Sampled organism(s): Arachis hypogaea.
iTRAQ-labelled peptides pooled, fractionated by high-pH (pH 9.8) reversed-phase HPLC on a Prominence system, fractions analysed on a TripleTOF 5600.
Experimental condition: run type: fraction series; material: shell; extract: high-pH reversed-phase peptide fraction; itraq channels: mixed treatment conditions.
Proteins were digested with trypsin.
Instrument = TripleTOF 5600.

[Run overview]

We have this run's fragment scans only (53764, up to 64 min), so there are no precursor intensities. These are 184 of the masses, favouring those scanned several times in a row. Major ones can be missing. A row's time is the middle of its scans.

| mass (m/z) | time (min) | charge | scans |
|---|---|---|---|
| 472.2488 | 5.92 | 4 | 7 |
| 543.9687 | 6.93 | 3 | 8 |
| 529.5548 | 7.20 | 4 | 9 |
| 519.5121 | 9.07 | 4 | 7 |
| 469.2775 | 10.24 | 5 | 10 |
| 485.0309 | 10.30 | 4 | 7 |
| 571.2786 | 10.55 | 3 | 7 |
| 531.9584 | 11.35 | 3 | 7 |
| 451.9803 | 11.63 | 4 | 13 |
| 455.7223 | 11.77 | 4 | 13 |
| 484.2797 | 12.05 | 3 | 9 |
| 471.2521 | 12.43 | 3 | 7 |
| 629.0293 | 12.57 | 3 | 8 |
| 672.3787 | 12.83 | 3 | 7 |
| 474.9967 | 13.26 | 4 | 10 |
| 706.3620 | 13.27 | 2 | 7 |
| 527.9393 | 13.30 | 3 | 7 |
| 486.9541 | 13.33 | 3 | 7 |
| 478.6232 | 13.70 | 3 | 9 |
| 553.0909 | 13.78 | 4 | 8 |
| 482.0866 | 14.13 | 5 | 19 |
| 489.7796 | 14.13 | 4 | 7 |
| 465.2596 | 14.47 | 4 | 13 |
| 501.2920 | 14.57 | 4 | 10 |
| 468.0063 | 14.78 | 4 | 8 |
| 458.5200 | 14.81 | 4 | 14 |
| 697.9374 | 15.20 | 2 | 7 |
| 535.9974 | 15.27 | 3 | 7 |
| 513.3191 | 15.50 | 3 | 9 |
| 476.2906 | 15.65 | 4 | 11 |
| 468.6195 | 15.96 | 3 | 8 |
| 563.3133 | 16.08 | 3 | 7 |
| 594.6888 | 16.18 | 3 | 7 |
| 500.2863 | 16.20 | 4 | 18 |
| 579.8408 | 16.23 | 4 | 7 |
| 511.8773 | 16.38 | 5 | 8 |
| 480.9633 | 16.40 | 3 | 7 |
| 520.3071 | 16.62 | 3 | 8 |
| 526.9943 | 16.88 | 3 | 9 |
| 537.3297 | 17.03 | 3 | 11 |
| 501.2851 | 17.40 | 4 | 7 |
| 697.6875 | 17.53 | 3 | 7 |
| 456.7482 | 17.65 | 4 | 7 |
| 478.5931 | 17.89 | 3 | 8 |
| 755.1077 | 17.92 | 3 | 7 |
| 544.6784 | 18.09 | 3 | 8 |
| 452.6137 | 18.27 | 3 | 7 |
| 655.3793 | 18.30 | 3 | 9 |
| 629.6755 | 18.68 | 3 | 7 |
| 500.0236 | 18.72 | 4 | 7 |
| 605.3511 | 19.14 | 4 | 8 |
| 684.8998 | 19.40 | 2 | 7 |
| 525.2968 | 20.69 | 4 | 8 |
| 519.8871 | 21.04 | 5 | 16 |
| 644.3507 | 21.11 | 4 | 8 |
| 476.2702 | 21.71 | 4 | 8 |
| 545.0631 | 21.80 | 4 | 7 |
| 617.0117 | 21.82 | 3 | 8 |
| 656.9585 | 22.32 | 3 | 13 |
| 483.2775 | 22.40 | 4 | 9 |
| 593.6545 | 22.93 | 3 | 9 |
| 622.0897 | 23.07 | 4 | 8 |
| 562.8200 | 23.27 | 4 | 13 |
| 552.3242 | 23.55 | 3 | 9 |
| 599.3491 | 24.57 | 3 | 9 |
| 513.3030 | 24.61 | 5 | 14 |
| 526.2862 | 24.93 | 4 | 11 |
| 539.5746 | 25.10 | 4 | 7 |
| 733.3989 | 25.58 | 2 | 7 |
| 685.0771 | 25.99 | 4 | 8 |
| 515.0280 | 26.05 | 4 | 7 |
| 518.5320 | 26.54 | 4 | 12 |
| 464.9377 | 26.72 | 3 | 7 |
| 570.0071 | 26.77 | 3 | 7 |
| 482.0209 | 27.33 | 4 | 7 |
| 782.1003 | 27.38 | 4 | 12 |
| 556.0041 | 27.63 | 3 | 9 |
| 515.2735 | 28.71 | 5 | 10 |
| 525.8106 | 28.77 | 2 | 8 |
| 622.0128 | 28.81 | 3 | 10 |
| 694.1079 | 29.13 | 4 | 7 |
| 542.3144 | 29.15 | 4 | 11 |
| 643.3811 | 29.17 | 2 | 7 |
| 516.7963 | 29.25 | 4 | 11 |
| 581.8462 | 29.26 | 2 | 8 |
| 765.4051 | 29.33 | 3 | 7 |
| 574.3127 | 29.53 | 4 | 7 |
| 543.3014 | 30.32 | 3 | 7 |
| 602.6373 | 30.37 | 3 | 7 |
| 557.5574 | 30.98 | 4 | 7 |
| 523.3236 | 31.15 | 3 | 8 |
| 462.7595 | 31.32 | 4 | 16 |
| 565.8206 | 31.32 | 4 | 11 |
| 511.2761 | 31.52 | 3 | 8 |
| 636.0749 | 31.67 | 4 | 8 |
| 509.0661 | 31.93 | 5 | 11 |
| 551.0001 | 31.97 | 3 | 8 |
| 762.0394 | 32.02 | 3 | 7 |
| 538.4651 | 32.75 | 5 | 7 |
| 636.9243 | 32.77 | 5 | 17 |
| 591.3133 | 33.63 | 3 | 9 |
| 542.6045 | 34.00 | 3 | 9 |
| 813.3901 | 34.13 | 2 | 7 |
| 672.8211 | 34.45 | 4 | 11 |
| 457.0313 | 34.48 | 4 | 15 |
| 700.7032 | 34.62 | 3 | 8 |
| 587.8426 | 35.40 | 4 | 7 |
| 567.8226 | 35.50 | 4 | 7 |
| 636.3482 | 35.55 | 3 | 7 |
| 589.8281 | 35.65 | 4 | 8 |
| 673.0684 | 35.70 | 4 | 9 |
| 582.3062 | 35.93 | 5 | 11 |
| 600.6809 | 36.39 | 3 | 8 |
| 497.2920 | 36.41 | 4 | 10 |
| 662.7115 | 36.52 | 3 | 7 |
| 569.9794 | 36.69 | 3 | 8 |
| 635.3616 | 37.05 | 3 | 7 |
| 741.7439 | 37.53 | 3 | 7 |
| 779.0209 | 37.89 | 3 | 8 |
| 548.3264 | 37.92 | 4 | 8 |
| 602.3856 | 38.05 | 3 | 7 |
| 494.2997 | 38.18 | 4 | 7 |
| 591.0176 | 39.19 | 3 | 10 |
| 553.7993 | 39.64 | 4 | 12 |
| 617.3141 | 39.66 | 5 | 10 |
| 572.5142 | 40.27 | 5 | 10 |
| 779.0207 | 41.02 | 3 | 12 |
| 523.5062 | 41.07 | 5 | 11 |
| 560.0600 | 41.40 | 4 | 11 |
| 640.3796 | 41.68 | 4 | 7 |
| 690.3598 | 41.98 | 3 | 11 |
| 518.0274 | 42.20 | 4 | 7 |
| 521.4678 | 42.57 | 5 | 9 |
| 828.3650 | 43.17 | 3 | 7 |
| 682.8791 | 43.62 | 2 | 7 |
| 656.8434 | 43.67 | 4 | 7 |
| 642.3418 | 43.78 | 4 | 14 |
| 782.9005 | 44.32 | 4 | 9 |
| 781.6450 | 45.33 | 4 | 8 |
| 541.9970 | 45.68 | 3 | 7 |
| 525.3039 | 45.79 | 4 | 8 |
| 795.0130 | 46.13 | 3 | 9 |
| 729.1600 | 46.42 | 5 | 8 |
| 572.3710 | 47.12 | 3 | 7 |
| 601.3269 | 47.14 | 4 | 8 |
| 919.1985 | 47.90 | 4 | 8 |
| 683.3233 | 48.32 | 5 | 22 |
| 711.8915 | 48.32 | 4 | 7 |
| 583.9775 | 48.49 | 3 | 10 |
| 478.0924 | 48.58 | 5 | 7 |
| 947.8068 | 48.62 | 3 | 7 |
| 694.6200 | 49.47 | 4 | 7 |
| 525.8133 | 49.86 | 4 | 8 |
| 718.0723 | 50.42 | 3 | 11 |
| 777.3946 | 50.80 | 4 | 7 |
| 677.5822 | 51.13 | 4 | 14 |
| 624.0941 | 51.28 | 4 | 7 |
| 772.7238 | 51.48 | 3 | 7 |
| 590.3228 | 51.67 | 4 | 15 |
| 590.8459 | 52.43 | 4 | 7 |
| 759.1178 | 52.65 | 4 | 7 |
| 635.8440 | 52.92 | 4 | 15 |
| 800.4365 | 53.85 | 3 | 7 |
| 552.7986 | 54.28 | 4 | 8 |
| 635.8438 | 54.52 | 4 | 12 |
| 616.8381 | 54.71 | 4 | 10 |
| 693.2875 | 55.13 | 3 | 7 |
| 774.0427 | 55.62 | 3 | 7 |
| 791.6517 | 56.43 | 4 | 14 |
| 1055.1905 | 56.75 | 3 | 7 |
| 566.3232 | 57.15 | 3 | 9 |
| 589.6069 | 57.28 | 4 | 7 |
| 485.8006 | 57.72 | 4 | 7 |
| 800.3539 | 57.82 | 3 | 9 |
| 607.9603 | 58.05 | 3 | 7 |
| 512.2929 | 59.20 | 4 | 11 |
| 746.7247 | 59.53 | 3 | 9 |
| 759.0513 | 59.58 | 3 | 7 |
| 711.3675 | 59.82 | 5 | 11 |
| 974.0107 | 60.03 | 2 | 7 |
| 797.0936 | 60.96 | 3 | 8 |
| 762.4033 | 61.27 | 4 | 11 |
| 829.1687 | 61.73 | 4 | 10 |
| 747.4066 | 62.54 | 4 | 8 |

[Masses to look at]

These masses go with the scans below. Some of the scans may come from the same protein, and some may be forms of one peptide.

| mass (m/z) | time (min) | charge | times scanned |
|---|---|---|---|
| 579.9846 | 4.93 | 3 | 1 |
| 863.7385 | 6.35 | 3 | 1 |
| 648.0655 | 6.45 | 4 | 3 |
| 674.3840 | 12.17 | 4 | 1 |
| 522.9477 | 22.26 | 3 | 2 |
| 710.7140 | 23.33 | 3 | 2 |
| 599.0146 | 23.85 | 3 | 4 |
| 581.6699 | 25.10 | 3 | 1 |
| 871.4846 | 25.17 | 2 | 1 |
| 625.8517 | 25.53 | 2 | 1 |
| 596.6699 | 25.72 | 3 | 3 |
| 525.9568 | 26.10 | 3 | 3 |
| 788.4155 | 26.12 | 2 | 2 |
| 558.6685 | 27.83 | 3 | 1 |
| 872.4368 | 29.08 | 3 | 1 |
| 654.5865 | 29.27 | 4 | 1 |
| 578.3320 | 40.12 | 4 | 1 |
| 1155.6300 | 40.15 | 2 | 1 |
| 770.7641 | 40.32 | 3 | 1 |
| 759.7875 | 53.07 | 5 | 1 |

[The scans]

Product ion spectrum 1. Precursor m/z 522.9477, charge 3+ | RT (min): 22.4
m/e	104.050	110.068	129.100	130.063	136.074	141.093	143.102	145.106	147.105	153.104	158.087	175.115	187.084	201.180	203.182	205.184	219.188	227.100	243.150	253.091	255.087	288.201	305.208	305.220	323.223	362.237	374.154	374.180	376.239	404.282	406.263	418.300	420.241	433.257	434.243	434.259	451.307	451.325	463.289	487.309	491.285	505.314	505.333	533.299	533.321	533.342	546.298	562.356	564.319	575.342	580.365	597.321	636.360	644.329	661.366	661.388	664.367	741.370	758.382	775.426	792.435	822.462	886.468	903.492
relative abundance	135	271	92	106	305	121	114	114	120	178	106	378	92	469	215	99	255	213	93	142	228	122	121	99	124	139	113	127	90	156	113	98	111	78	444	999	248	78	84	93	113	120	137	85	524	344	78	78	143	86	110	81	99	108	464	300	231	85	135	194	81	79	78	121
Potential peptides: {"[iTRAQ8plex]-EVMQNPEFLR": "99%"}
Ion assignments: 434.259: b1, 533.321: b2, 661.366: y5, 664.367: b3, 775.426: y6, 564.319: y4, 505.333: a2, 758.382: y6-NH3, 288.201: y2, 406.263: a1, 374.154: MQN internal, 644.329: y5-NH3, 636.360: a3, 792.435: b4, 546.298: y4-H2O

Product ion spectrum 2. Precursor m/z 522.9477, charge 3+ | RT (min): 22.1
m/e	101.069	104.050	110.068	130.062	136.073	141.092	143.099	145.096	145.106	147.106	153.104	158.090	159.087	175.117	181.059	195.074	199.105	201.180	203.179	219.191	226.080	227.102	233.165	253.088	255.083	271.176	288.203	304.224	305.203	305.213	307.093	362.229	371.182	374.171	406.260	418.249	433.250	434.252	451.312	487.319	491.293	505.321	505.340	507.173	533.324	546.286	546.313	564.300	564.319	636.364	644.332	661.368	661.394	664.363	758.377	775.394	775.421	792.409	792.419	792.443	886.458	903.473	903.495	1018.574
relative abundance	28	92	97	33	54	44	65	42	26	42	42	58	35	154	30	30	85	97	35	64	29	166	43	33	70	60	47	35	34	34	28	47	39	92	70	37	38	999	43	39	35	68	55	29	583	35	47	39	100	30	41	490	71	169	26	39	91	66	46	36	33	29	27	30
The same precursor as scan 1 and at about the same time. Shared peaks include that scan's b1, b2, b3, b4, y2, y4, y5 and y6.
Potential peptides: {"[iTRAQ8plex]-EVMQNPEFLR": "99%"}
Ion assignments: 434.252: b1, 533.324: b2, 661.368: y5, 664.363: b3, 227.102: PE internal, 175.117: y1, 564.319: y4, 374.171: PEF internal, 104.050: Imm-M, 775.421: y6, 406.260: a1, 505.321: a2, 271.176: y2-NH3, 158.090: y1-NH3, 546.313: y4-H2O, 288.203: y2, 792.419: b4, 644.332: y5-NH3, 775.394: b4-NH3, 418.249: y3-NH3, 305.213: cleaved tag, 886.458: y7-NH3, 636.364: a3, 903.473: y7, 758.377: y6-NH3

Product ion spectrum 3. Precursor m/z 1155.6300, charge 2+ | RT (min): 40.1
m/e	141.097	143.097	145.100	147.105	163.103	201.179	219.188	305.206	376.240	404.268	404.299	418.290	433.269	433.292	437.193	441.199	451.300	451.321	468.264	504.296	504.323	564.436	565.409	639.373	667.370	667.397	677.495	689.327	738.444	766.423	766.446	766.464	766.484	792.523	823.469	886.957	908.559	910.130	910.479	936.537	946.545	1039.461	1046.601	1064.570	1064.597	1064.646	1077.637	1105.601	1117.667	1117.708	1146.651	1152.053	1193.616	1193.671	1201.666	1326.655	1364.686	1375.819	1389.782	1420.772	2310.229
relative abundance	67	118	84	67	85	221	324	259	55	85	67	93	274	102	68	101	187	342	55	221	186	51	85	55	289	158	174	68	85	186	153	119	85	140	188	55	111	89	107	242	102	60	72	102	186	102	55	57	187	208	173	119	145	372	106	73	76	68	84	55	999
Potential peptides: {"[iTRAQ8plex]-QAYVGLQEPVEDLLK[iTRAQ8plex]": "99%"}
Ion assignments: 1193.671: b8, 451.321: y1, 667.370: b3, 433.269: b1, 936.537: b6, 823.469: b5, 1117.667: y7, 1064.597: b7, 677.495: y3, 1146.651: precursor-H2O++, 766.446: b4, 792.523: y4, 908.559: a6, 441.199: PVED internal, 1389.782: b10, 1046.601: b7-H2O, 639.373: a3

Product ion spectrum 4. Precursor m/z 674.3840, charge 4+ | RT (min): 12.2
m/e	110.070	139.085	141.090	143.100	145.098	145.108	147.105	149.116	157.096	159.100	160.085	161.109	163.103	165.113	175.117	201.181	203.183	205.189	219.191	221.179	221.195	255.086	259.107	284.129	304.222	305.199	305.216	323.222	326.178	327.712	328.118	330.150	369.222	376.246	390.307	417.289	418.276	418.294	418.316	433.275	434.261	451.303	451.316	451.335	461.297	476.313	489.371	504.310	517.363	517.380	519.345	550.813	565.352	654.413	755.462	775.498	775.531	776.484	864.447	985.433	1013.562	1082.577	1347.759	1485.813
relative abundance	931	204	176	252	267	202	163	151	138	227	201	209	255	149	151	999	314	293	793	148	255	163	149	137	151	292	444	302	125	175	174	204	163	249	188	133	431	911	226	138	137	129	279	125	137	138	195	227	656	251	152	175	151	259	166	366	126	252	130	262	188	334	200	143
Potential peptides: {"[iTRAQ8plex]-IVHTEESMAQGK[iTRAQ8plex]PINK[iTRAQ8plex]": "99%"}
Ion assignments: 110.070: Imm-H, 418.294: b1, 517.363: b2, 775.498: y4, 1082.577: b7-H2O, 451.316: y1, 654.413: b3, 1347.759: precursor++, 489.371: a2, 390.307: a1, 1013.562: b6, 327.712: b3++, 755.462: b4, 565.352: y2

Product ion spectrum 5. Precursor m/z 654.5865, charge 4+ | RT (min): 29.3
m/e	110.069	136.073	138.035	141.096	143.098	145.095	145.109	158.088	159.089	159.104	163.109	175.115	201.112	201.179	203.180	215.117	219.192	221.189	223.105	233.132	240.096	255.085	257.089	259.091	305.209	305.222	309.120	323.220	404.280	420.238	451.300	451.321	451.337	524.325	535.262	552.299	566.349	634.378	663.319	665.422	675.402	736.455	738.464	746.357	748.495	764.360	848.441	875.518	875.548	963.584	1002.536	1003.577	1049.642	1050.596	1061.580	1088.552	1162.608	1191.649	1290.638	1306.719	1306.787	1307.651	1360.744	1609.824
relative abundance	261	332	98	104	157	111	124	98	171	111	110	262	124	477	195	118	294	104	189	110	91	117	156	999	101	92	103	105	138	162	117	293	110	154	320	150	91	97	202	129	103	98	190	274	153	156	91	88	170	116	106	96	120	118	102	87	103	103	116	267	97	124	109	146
Potential peptides: {"[iTRAQ8plex]-DDQTLQSYGLEADHTIHLVR": "99%"}
Ion assignments: 136.073: Imm-Y, 535.262: b2, 746.357: b4-H2O, 175.115: y1, 110.069: Imm-H, 663.319: b3, 738.464: y6, 420.238: b1, 764.360: b4, 524.325: y4, 1360.744: y12, 1061.580: y9, 305.209: cleaved tag, 875.518: y7

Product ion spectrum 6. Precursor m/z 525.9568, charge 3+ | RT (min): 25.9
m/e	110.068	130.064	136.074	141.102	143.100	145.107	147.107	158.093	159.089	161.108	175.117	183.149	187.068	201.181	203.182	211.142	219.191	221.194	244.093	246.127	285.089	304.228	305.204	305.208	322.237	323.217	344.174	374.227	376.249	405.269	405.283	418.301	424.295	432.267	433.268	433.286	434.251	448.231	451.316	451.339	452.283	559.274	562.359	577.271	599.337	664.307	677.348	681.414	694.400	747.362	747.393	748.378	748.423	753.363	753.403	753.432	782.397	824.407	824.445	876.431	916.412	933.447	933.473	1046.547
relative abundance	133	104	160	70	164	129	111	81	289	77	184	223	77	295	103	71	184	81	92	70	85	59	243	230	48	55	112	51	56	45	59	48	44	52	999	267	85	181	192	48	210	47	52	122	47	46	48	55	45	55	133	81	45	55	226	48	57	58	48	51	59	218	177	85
Potential peptides: {"[iTRAQ8plex]-QPLGEGLESWR": "99%"}
Ion assignments: 433.268: b1, 159.089: Imm-W, 933.447: y8, 175.117: y1, 448.231: y3, 747.393: y6, 577.271: y4, 344.174: y2-NH3, 244.093: GEG internal, 1046.547: y9, 158.093: y1-NH3, 405.283: a1, 916.412: y8-NH3, 876.431: y7

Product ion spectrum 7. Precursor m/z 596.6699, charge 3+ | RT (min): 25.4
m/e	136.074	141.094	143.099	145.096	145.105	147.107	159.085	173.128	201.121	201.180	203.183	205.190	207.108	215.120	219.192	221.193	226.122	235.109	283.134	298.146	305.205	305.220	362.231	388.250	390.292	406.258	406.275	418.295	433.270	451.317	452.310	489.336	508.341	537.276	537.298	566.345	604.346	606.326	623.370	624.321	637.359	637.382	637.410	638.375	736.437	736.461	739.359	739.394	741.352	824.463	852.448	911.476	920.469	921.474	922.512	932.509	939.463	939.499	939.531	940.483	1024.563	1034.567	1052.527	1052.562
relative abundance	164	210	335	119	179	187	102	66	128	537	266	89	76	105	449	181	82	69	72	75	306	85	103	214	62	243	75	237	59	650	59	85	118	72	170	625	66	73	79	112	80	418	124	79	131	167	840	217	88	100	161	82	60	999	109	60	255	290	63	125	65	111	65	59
Potential peptides: {"[iTRAQ8plex]-TMSDLSIVADK[iTRAQ8plex]": "99%"}
Ion assignments: 921.474: b6-H2O, 739.359: b4, 451.317: y1, 566.345: y2, 637.382: y3, 939.463: b6, 406.258: b1, 537.298: b2, 736.461: y4, 852.448: b5, 624.321: b3, 1034.567: b7-H2O, 911.476: a6, 606.326: b3-H2O, 1024.563: a7, 1052.562: b7

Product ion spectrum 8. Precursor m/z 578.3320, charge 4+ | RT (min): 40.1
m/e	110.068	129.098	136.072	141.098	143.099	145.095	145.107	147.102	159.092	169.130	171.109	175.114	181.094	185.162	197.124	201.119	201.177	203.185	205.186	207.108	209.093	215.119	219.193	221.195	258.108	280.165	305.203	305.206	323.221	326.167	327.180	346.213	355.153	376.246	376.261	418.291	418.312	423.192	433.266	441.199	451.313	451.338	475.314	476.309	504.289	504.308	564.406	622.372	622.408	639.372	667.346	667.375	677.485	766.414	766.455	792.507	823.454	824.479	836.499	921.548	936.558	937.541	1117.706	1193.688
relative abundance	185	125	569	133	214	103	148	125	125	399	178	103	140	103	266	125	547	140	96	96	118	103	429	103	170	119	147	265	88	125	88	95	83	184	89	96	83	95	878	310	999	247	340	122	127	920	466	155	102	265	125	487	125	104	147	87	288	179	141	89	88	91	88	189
Same neutral mass as scan 3, in a different charge state and at about the same time. Shared peaks include scan 3's b1, b3, b4, b5, b6, y1, y3 and y4.
Potential peptides: {"[iTRAQ8plex]-QAYVGLQEPVEDLLK[iTRAQ8plex]": "99%"}
Ion assignments: 451.313: y1, 504.308: b2, 433.266: b1, 667.375: b3, 564.406: y2, 441.199: PVED internal, 823.454: b5, 639.372: a3, 766.455: b4, 677.485: y3, 476.309: a2, 921.548: y5, 936.558: b6, 792.507: y4

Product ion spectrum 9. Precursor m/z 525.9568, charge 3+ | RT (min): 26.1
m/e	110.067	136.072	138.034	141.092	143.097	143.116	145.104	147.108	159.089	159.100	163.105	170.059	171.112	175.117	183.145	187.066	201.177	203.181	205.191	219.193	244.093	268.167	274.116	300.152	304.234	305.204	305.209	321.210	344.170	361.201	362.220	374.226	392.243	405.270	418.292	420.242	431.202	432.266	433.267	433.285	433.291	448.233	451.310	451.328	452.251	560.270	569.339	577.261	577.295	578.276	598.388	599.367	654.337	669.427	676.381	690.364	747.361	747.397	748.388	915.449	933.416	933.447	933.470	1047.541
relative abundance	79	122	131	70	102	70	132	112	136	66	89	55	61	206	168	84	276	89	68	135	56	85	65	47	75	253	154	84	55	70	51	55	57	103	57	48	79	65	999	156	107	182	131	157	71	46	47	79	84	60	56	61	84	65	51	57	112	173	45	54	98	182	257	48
Same precursor as scan 6 and at about the same time. The peaks in common include scan 6's b1, y1, y3, y6 and y8.
Potential peptides: {"[iTRAQ8plex]-QPLGEGLESWR": "99%"}
Ion assignments: 433.267: b1, 175.117: y1, 448.233: y3, 933.447: y8, 747.397: y6, 405.270: a1, 268.167: PLG internal, 431.202: y3-NH3, 361.201: y2, 690.364: y5, 244.093: GEG internal, 344.170: y2-NH3, 915.449: y8-H2O

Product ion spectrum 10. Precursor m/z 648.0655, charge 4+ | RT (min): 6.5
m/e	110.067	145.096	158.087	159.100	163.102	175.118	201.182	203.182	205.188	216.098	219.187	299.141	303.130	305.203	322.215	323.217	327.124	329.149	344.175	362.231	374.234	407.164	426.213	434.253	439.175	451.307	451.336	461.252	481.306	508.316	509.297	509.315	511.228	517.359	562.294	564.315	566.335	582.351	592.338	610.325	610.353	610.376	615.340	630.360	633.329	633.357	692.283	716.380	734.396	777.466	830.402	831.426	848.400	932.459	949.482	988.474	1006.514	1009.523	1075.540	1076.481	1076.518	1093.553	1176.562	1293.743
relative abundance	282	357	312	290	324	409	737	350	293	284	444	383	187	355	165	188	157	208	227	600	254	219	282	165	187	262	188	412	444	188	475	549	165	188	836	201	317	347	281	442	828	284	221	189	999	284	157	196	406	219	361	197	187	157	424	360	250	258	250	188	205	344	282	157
Potential peptides: {"[iTRAQ8plex]-GFTPSNTGGGTNTSGTNTATTNAR": "90%"}
Ion assignments: 633.329: y6, 562.294: y5, 610.353: b3, 362.231: b1, 509.297: b2, 481.306: a2, 949.482: y9, 461.252: y4, 175.118: y1, 830.402: y8-H2O, 988.474: y10-H2O, 582.351: a3, 216.098: TGG internal, 1176.562: y12-H2O, 592.338: b3-H2O, 1009.523: b7, 716.380: y7-H2O, 1076.481: y11-NH3, 303.130: SNT internal, 932.459: y9-NH3

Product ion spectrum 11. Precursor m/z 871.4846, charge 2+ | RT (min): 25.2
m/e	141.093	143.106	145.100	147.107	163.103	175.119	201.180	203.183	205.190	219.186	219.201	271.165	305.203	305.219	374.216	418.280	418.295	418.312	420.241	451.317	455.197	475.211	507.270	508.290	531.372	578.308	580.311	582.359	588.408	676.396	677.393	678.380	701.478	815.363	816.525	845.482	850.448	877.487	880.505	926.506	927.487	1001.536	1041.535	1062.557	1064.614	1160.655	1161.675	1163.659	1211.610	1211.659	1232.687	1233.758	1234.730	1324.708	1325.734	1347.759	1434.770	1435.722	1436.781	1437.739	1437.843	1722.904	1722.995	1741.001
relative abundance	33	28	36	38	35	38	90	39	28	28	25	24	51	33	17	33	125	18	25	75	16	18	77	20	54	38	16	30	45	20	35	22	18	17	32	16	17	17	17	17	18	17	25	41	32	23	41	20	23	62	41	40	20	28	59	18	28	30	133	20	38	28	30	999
Potential peptides: {"[iTRAQ8plex]-IIGIDTNEMK[iTRAQ8plex]": "99%"}
Ion assignments: 418.295: b1, 451.317: y1, 531.372: b2, 588.408: b3, 816.525: b5, 582.359: y2, 1324.708: y9, 1041.535: y6, 1160.655: b8, 1211.610: y8, 701.478: b4, 926.506: y5

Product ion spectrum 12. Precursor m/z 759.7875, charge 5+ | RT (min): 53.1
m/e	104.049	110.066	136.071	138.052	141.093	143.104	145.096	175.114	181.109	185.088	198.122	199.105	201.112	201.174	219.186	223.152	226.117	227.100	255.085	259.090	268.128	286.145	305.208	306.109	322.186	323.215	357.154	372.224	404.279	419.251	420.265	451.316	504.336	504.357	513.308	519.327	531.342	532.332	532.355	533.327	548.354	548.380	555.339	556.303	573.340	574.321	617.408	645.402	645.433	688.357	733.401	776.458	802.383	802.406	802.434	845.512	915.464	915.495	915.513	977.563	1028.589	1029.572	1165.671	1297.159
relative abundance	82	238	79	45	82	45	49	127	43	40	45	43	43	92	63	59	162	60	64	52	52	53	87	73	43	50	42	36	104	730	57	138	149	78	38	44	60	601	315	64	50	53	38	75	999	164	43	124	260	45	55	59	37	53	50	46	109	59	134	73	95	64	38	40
Potential peptides: {"[iTRAQ8plex]-NLIMSNPQMQELMDRNPELAHILNDPSTLR": "90%"}
Ion assignments: 573.340: y5, 419.251: b1, 532.332: b2, 645.433: b3, 574.321: y10-H2O++, 226.117: PQ internal, 504.336: a2, 1028.589: y9, 556.303: y5-NH3, 776.458: b4, 915.495: y8, 802.406: y7, 198.122: PQ-CO internal, 688.357: y6, 322.186: LAH internal, 1297.159: y22++, 372.224: y3-NH3

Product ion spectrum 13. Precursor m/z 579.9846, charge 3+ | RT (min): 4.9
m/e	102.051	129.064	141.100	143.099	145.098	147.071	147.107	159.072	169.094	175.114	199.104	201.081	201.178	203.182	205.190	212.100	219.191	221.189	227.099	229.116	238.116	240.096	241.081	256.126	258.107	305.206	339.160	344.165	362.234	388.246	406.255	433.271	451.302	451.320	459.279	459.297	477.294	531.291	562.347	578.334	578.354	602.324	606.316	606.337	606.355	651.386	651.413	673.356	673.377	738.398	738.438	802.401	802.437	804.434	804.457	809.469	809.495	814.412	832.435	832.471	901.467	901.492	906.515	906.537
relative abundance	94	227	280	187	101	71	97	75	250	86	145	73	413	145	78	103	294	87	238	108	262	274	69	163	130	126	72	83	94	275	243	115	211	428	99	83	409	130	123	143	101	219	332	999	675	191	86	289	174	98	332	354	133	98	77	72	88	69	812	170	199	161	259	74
Potential peptides: {"[iTRAQ8plex]-TAEPEPASAEK[iTRAQ8plex]": "99%"}
Ion assignments: 606.337: b3, 832.435: b5, 451.320: y1, 477.294: b2, 738.438: y4, 238.116: PAS-H2O internal, 906.515: y6, 406.255: b1, 651.386: y3, 256.126: PAS internal, 562.347: y2-H2O, 578.354: a3, 459.279: b2-H2O, 804.434: a5, 809.469: y5, 814.412: b5-H2O

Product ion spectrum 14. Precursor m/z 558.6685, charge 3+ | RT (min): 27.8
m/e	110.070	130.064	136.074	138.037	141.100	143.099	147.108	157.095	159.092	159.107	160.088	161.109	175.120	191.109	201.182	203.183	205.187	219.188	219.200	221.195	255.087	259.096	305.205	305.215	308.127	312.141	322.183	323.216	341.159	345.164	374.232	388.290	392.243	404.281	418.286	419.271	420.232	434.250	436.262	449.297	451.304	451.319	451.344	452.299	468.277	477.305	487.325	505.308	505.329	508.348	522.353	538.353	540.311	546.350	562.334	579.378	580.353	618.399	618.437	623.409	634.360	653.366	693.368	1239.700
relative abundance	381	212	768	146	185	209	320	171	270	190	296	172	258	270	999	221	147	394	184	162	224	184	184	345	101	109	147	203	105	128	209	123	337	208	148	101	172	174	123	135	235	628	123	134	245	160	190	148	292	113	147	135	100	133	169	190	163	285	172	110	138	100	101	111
Potential peptides: {"[iTRAQ8plex]-SLIIEAYEK[iTRAQ8plex]": "95%"}
Ion assignments: 136.074: Imm-Y, 451.319: y1, 305.215: cleaved tag, 392.243: b1, 505.329: b2, 487.325: b2-H2O, 580.353: y2

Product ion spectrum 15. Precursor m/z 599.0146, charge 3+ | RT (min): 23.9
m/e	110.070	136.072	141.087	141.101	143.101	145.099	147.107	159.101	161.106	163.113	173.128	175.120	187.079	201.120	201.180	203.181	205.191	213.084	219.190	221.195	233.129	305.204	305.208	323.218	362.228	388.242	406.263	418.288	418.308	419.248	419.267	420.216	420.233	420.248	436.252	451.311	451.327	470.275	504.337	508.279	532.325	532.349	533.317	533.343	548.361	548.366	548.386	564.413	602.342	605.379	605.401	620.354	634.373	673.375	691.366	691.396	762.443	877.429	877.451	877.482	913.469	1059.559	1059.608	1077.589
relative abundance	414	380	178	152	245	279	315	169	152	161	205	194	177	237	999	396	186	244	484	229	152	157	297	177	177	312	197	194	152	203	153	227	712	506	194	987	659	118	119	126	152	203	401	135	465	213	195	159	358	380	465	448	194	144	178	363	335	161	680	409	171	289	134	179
Potential peptides: {"[iTRAQ8plex]-DISAADLSIGPK[iTRAQ8plex]": "50%", "[iTRAQ8plex]-DISAADLSLGPK[iTRAQ8plex]": "50%"}
These differ only by I and L, which have the same mass.
Ion assignments (best match): 451.311: y1, 420.233: b1, 877.451: b6, 605.401: y3, 620.354: b3, 533.317: b2, 691.396: b4, 602.342: b3-H2O, 762.443: b5, 1059.559: b8-H2O, 548.366: y2, 1077.589: b8, 673.375: b4-H2O

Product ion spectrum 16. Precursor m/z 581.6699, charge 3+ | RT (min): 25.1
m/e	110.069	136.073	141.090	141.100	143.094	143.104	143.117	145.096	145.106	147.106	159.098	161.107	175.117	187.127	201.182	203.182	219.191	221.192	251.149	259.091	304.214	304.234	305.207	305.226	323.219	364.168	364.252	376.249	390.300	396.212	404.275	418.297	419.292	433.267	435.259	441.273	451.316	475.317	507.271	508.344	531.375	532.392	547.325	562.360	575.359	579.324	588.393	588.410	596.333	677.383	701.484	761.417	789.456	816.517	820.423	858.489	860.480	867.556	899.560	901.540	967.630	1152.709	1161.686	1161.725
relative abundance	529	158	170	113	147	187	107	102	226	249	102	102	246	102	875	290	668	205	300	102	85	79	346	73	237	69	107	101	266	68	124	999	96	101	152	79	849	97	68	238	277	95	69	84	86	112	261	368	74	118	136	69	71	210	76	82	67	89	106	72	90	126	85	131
Potential peptides: {"[iTRAQ8plex]-IIGIDTNEMK[iTRAQ8plex] via the M+1 peak": "95%"}
Ion assignments: 418.297: b1, 451.316: y1, 588.410: b3, 531.375: b2, 390.300: a1, 816.517: b5, 701.484: b4, 899.560: b6-H2O

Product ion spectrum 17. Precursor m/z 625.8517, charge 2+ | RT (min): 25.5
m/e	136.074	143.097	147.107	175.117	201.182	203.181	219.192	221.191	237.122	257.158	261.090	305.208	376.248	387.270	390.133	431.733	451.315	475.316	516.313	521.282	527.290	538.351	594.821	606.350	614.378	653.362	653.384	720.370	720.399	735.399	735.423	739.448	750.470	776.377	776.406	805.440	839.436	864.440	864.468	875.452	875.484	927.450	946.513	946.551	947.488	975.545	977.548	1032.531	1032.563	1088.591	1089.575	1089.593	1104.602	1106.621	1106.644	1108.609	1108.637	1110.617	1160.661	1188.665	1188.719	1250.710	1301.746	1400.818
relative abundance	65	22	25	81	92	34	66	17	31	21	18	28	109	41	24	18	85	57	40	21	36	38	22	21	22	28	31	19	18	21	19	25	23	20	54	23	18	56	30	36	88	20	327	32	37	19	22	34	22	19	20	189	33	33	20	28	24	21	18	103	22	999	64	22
Potential peptides: {"[iTRAQ8plex]-AVMEELVR": "90%"}
Ion assignments: 1250.710: precursor, 376.248: b1, 175.117: y1, 475.316: b2, 864.440: b5, 387.270: y3, 516.313: y4, 606.350: b3, 257.158: y2-NH3, 735.399: b4
Likely interfering peptide: [iTRAQ8plex]-RDGQTLNVLVTYDANSK[iTRAQ8plex] (4+, m/z 626.34): 451.315: y1, 538.351: y2, 975.545: b6, 1089.593: b7, 1188.665: b8, 1301.746: b9, 1400.818: b10

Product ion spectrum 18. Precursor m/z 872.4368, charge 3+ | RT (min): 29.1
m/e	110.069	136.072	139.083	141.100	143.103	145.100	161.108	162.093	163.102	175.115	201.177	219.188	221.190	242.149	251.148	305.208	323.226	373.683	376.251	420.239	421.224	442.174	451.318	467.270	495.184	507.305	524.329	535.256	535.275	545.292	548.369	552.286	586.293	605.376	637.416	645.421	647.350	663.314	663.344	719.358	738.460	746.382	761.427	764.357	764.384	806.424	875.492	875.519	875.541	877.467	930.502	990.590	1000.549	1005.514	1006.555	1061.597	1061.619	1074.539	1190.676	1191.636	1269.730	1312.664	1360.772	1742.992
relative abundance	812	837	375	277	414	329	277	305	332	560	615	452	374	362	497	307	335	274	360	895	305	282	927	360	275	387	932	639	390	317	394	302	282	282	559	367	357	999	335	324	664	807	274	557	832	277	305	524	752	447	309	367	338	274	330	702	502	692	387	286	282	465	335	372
The same neutral mass as scan 5, at another charge and at about the same time. Shared peaks include that scan's b1, b2, b3, y4, y6, y7 and y9.
Potential peptides: {"[iTRAQ8plex]-DDQTLQSYGLEADHTIHLVR": "99%"}
Ion assignments: 663.314: b3, 524.329: y4, 420.239: b1, 764.384: b4, 110.069: Imm-H, 1061.597: y9, 1074.539: b7-H2O, 738.460: y6, 637.416: y5, 875.519: y7, 877.467: b5, 535.275: b2, 507.305: y4-NH3, 1005.514: b6

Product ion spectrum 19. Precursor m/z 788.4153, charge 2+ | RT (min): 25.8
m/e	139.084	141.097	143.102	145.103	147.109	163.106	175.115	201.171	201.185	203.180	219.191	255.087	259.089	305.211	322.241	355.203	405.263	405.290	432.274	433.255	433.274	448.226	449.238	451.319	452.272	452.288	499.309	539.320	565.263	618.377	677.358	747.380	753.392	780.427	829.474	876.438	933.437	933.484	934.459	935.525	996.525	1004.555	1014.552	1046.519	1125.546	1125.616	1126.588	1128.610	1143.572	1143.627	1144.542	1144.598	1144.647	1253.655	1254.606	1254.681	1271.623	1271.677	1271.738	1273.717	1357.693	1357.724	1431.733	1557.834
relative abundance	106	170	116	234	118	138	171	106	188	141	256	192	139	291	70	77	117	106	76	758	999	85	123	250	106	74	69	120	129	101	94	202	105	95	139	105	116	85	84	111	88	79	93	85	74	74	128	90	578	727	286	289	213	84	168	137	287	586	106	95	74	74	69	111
Same neutral mass as scan 6, at another charge and at about the same time. The peaks in common include that scan's b1, y1, y3, y6, y7 and y8.
Potential peptides: {"[iTRAQ8plex]-QPLGEGLESWR": "99%"}
Ion assignments: 433.274: b1, 1143.572: y10, 305.211: cleaved tag, 747.380: y6, 175.115: y1, 829.474: b5, 933.437: y8, 876.438: y7, 1128.610: b8, 448.226: y3, 1046.519: y9, 1125.546: y10-H2O

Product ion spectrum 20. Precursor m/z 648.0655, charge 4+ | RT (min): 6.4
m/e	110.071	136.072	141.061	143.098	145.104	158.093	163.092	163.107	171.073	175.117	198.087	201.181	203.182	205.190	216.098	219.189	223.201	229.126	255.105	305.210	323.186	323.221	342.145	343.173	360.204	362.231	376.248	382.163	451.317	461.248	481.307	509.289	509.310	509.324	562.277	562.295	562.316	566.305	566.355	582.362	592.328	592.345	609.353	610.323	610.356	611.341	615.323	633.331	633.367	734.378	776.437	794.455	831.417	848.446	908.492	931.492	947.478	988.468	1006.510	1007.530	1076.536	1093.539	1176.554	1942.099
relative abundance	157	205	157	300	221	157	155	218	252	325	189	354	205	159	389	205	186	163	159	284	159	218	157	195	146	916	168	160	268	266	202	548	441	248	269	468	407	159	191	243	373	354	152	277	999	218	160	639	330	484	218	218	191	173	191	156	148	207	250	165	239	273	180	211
The same precursor as scan 10 and at about the same time. Recurring here: scan 10's b1, b2, b3, y1, y4, y5 and y6.
Potential peptides: {"[iTRAQ8plex]-GFTPSNTGGGTNTSGTNTATTNAR": "99%"}
Ion assignments: 610.356: b3, 362.231: b1, 633.331: y6, 734.378: y7, 562.295: y5, 509.310: b2, 216.098: NT internal, 592.345: b3-H2O, 175.117: y1, 1093.539: y11, 461.248: y4, 1006.510: y10, 582.362: a3, 776.437: b5-H2O, 794.455: b5, 988.468: y10-H2O, 481.307: a2, 343.173: y3-NH3, 831.417: y8-NH3, 908.492: b6, 198.087: NT-H2O internal, 1176.554: y12-H2O, 229.126: y2-NH3, 615.323: y6-H2O, 158.093: y1-NH3, 360.204: y3

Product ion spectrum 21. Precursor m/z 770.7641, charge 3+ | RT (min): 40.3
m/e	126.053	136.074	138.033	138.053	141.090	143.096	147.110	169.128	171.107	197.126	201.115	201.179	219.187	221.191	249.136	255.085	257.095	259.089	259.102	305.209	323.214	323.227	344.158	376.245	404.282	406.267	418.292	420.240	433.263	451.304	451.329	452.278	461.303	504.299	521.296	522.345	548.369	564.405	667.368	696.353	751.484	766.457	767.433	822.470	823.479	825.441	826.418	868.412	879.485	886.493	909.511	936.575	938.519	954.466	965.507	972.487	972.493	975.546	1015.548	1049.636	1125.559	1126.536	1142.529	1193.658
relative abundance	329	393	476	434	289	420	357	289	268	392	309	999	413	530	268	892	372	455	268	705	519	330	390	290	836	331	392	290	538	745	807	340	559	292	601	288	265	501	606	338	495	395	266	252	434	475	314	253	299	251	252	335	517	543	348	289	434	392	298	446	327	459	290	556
The same neutral mass as scan 3, at another charge and at about the same time. Shared peaks include scan 3's b1, b3 and b8.
Potential peptides: {"[iTRAQ8plex]-QAYVGLQEPVEDLLK[iTRAQ8plex]": "90%"}
Ion assignments: 305.209: cleaved tag, 667.368: b3, 1193.658: b8, 433.263: b1, 564.405: y2, 136.074: Imm-Y, 452.278: y5-H2O++, 504.299: b2, 822.470: y12++

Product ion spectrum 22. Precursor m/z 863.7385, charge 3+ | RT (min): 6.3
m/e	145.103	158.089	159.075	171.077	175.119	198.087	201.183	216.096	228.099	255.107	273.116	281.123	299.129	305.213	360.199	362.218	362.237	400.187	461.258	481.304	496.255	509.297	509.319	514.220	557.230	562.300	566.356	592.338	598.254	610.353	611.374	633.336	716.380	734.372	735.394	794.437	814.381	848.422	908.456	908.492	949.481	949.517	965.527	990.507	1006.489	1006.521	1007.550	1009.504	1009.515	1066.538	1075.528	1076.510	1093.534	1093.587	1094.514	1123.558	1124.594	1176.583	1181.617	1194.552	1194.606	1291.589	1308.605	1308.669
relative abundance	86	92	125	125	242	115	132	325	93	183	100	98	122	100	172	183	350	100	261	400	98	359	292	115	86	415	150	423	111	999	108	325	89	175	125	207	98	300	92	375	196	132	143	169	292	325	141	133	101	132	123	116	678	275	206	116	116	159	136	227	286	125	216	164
The same neutral mass as scan 10, in a different charge state and at about the same time. The peaks in common include scan 10's b1, b2, b3, b7, y1, y5, y6 and y9.
Potential peptides: {"[iTRAQ8plex]-GFTPSNTGGGTNTSGTNTATTNAR": "99%"}
Ion assignments: 610.353: b3, 1093.534: y11, 592.338: b3-H2O, 562.300: y5, 481.304: a2, 908.492: b6, 509.297: b2, 362.237: b1, 633.336: y6, 216.096: NT internal, 848.422: y8, 1006.489: y10, 175.119: y1, 1194.552: y12, 1308.605: y13, 794.437: b5, 949.481: y9, 734.372: y7, 360.199: y3, 1176.583: y12-H2O, 1066.538: b8, 1291.589: y13-NH3, 159.075: TG internal, 1075.528: y11-H2O, 1123.558: b9, 1076.510: y11-NH3, 198.087: NT-H2O internal, 1009.515: b7, 305.213: cleaved tag, 716.380: y7-H2O

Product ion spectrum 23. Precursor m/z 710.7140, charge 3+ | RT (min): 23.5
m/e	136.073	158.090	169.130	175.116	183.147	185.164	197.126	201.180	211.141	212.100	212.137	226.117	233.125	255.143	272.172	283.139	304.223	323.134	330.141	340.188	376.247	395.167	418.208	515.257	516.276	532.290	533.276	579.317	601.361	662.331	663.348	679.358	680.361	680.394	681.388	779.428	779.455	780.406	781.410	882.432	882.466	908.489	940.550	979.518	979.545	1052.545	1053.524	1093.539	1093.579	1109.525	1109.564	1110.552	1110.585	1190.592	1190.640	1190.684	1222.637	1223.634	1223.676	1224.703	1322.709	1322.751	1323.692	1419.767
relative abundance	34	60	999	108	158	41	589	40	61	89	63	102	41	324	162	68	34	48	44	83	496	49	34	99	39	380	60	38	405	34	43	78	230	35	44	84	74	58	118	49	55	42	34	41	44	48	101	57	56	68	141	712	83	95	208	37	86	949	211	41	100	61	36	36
Potential peptides: {"[iTRAQ8plex]-APQPIEPNAEVTYAGLR": "99%"}
Ion assignments: 376.247: b1, 601.361: b3, 680.361: y6, 1190.640: y11, 175.116: y1, 779.428: y7, 340.188: PIE internal, 283.139: PNA internal, 158.090: y1-NH3, 1093.579: y10, 681.388: b4-NH3, 663.348: y6-NH3, 908.489: y8, 979.518: y9, 579.317: y5, 680.394: b4-H2O, 136.073: Imm-Y, 940.550: b6

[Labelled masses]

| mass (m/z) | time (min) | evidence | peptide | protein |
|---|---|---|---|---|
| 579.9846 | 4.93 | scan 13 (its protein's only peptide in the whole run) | [iTRAQ8plex]-TAEPEPASAEK[iTRAQ8plex] | RanBD1 domain-containing protein (A0A444YWY8) (rests on one peptide) |
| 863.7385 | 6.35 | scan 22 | [iTRAQ8plex]-GFTPSNTGGGTNTSGTNTATTNAR | Ubiquitin domain-containing protein (A0A445EU36) |
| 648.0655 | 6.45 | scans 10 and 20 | [iTRAQ8plex]-GFTPSNTGGGTNTSGTNTATTNAR | Ubiquitin domain-containing protein (A0A445EU36) |
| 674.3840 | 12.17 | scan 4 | [iTRAQ8plex]-IVHTEESMAQGK[iTRAQ8plex]PINK[iTRAQ8plex] | Glycine-rich protein (A0A444Z604) |
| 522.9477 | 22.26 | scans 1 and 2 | [iTRAQ8plex]-EVMQNPEFLR | Ubiquitin domain-containing protein (A0A445EU36) |
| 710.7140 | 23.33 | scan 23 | [iTRAQ8plex]-APQPIEPNAEVTYAGLR | Glycine-rich protein (A0A444Z604) |
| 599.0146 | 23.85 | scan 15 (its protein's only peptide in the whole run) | [iTRAQ8plex]-DISAADLSIGPK[iTRAQ8plex] (I or L uncertain) | GST N-terminal domain-containing protein (A0A445DQE6) (rests on one peptide) |
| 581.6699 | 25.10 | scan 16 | [iTRAQ8plex]-IIGIDTNEMK[iTRAQ8plex] via the M+1 peak | Enoyl reductase (ER) domain-containing protein (A0A445A8Q3) |
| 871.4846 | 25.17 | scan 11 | [iTRAQ8plex]-IIGIDTNEMK[iTRAQ8plex] | Enoyl reductase (ER) domain-containing protein (A0A445A8Q3) |
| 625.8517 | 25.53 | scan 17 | [iTRAQ8plex]-AVMEELVR | Protein argonaute (A0A445D151) |
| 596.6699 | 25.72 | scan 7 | [iTRAQ8plex]-TMSDLSIVADK[iTRAQ8plex] | Enoyl reductase (ER) domain-containing protein (A0A445A8Q3) |
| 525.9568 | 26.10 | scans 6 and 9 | [iTRAQ8plex]-QPLGEGLESWR | Protein argonaute (A0A445D151) |
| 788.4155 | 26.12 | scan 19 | [iTRAQ8plex]-QPLGEGLESWR | Protein argonaute (A0A445D151) |
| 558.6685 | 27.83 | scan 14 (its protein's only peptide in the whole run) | [iTRAQ8plex]-SLIIEAYEK[iTRAQ8plex] | CCR4-NOT transcription complex subunit (A0A445EHC9) (rests on one peptide) |
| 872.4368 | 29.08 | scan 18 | [iTRAQ8plex]-DDQTLQSYGLEADHTIHLVR | Ubiquitin domain-containing protein (A0A445EU36) |
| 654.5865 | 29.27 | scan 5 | [iTRAQ8plex]-DDQTLQSYGLEADHTIHLVR | Ubiquitin domain-containing protein (A0A445EU36) |
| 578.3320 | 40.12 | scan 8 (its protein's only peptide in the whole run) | [iTRAQ8plex]-QAYVGLQEPVEDLLK[iTRAQ8plex] | Glycosyltransferase (A0A444WZ78) (rests on one peptide) |
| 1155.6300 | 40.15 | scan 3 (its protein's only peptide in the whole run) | [iTRAQ8plex]-QAYVGLQEPVEDLLK[iTRAQ8plex] | Glycosyltransferase (A0A444WZ78) (rests on one peptide) |
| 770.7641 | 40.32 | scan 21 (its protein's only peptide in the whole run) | [iTRAQ8plex]-QAYVGLQEPVEDLLK[iTRAQ8plex] | Glycosyltransferase (A0A444WZ78) (rests on one peptide) |
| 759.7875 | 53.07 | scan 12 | [iTRAQ8plex]-NLIMSNPQMQELMDRNPELAHILNDPSTLR | Ubiquitin domain-containing protein (A0A445EU36) |

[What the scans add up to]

- Scans 1, 2, 5, 10, 12, 18, 20 and 22: 4 peptides of Ubiquitin domain-containing protein (Ahy_A01g003876, A0A445EU36). These scans cover residues 70-113, 189-218 and 414-423 of its 540 residues.
- Scans 4 and 23: 2 peptides of Glycine-rich protein (Ahy_B05g077971, A0A444Z604). These scans cover residues 44-59 and 229-245 of its 464 residues.
- Scans 6, 9, 17 and 19: 2 peptides of Protein argonaute (Ahy_A05g022602, A0A445D151). These scans cover residues 237-244 and 359-369 of its 1057 residues.
- Scans 7, 11 and 16: 2 peptides of Enoyl reductase (ER) domain-containing protein (Ahy_B03g068011, A0A445A8Q3). These scans cover residues 343-352 and 448-458 of its 559 residues.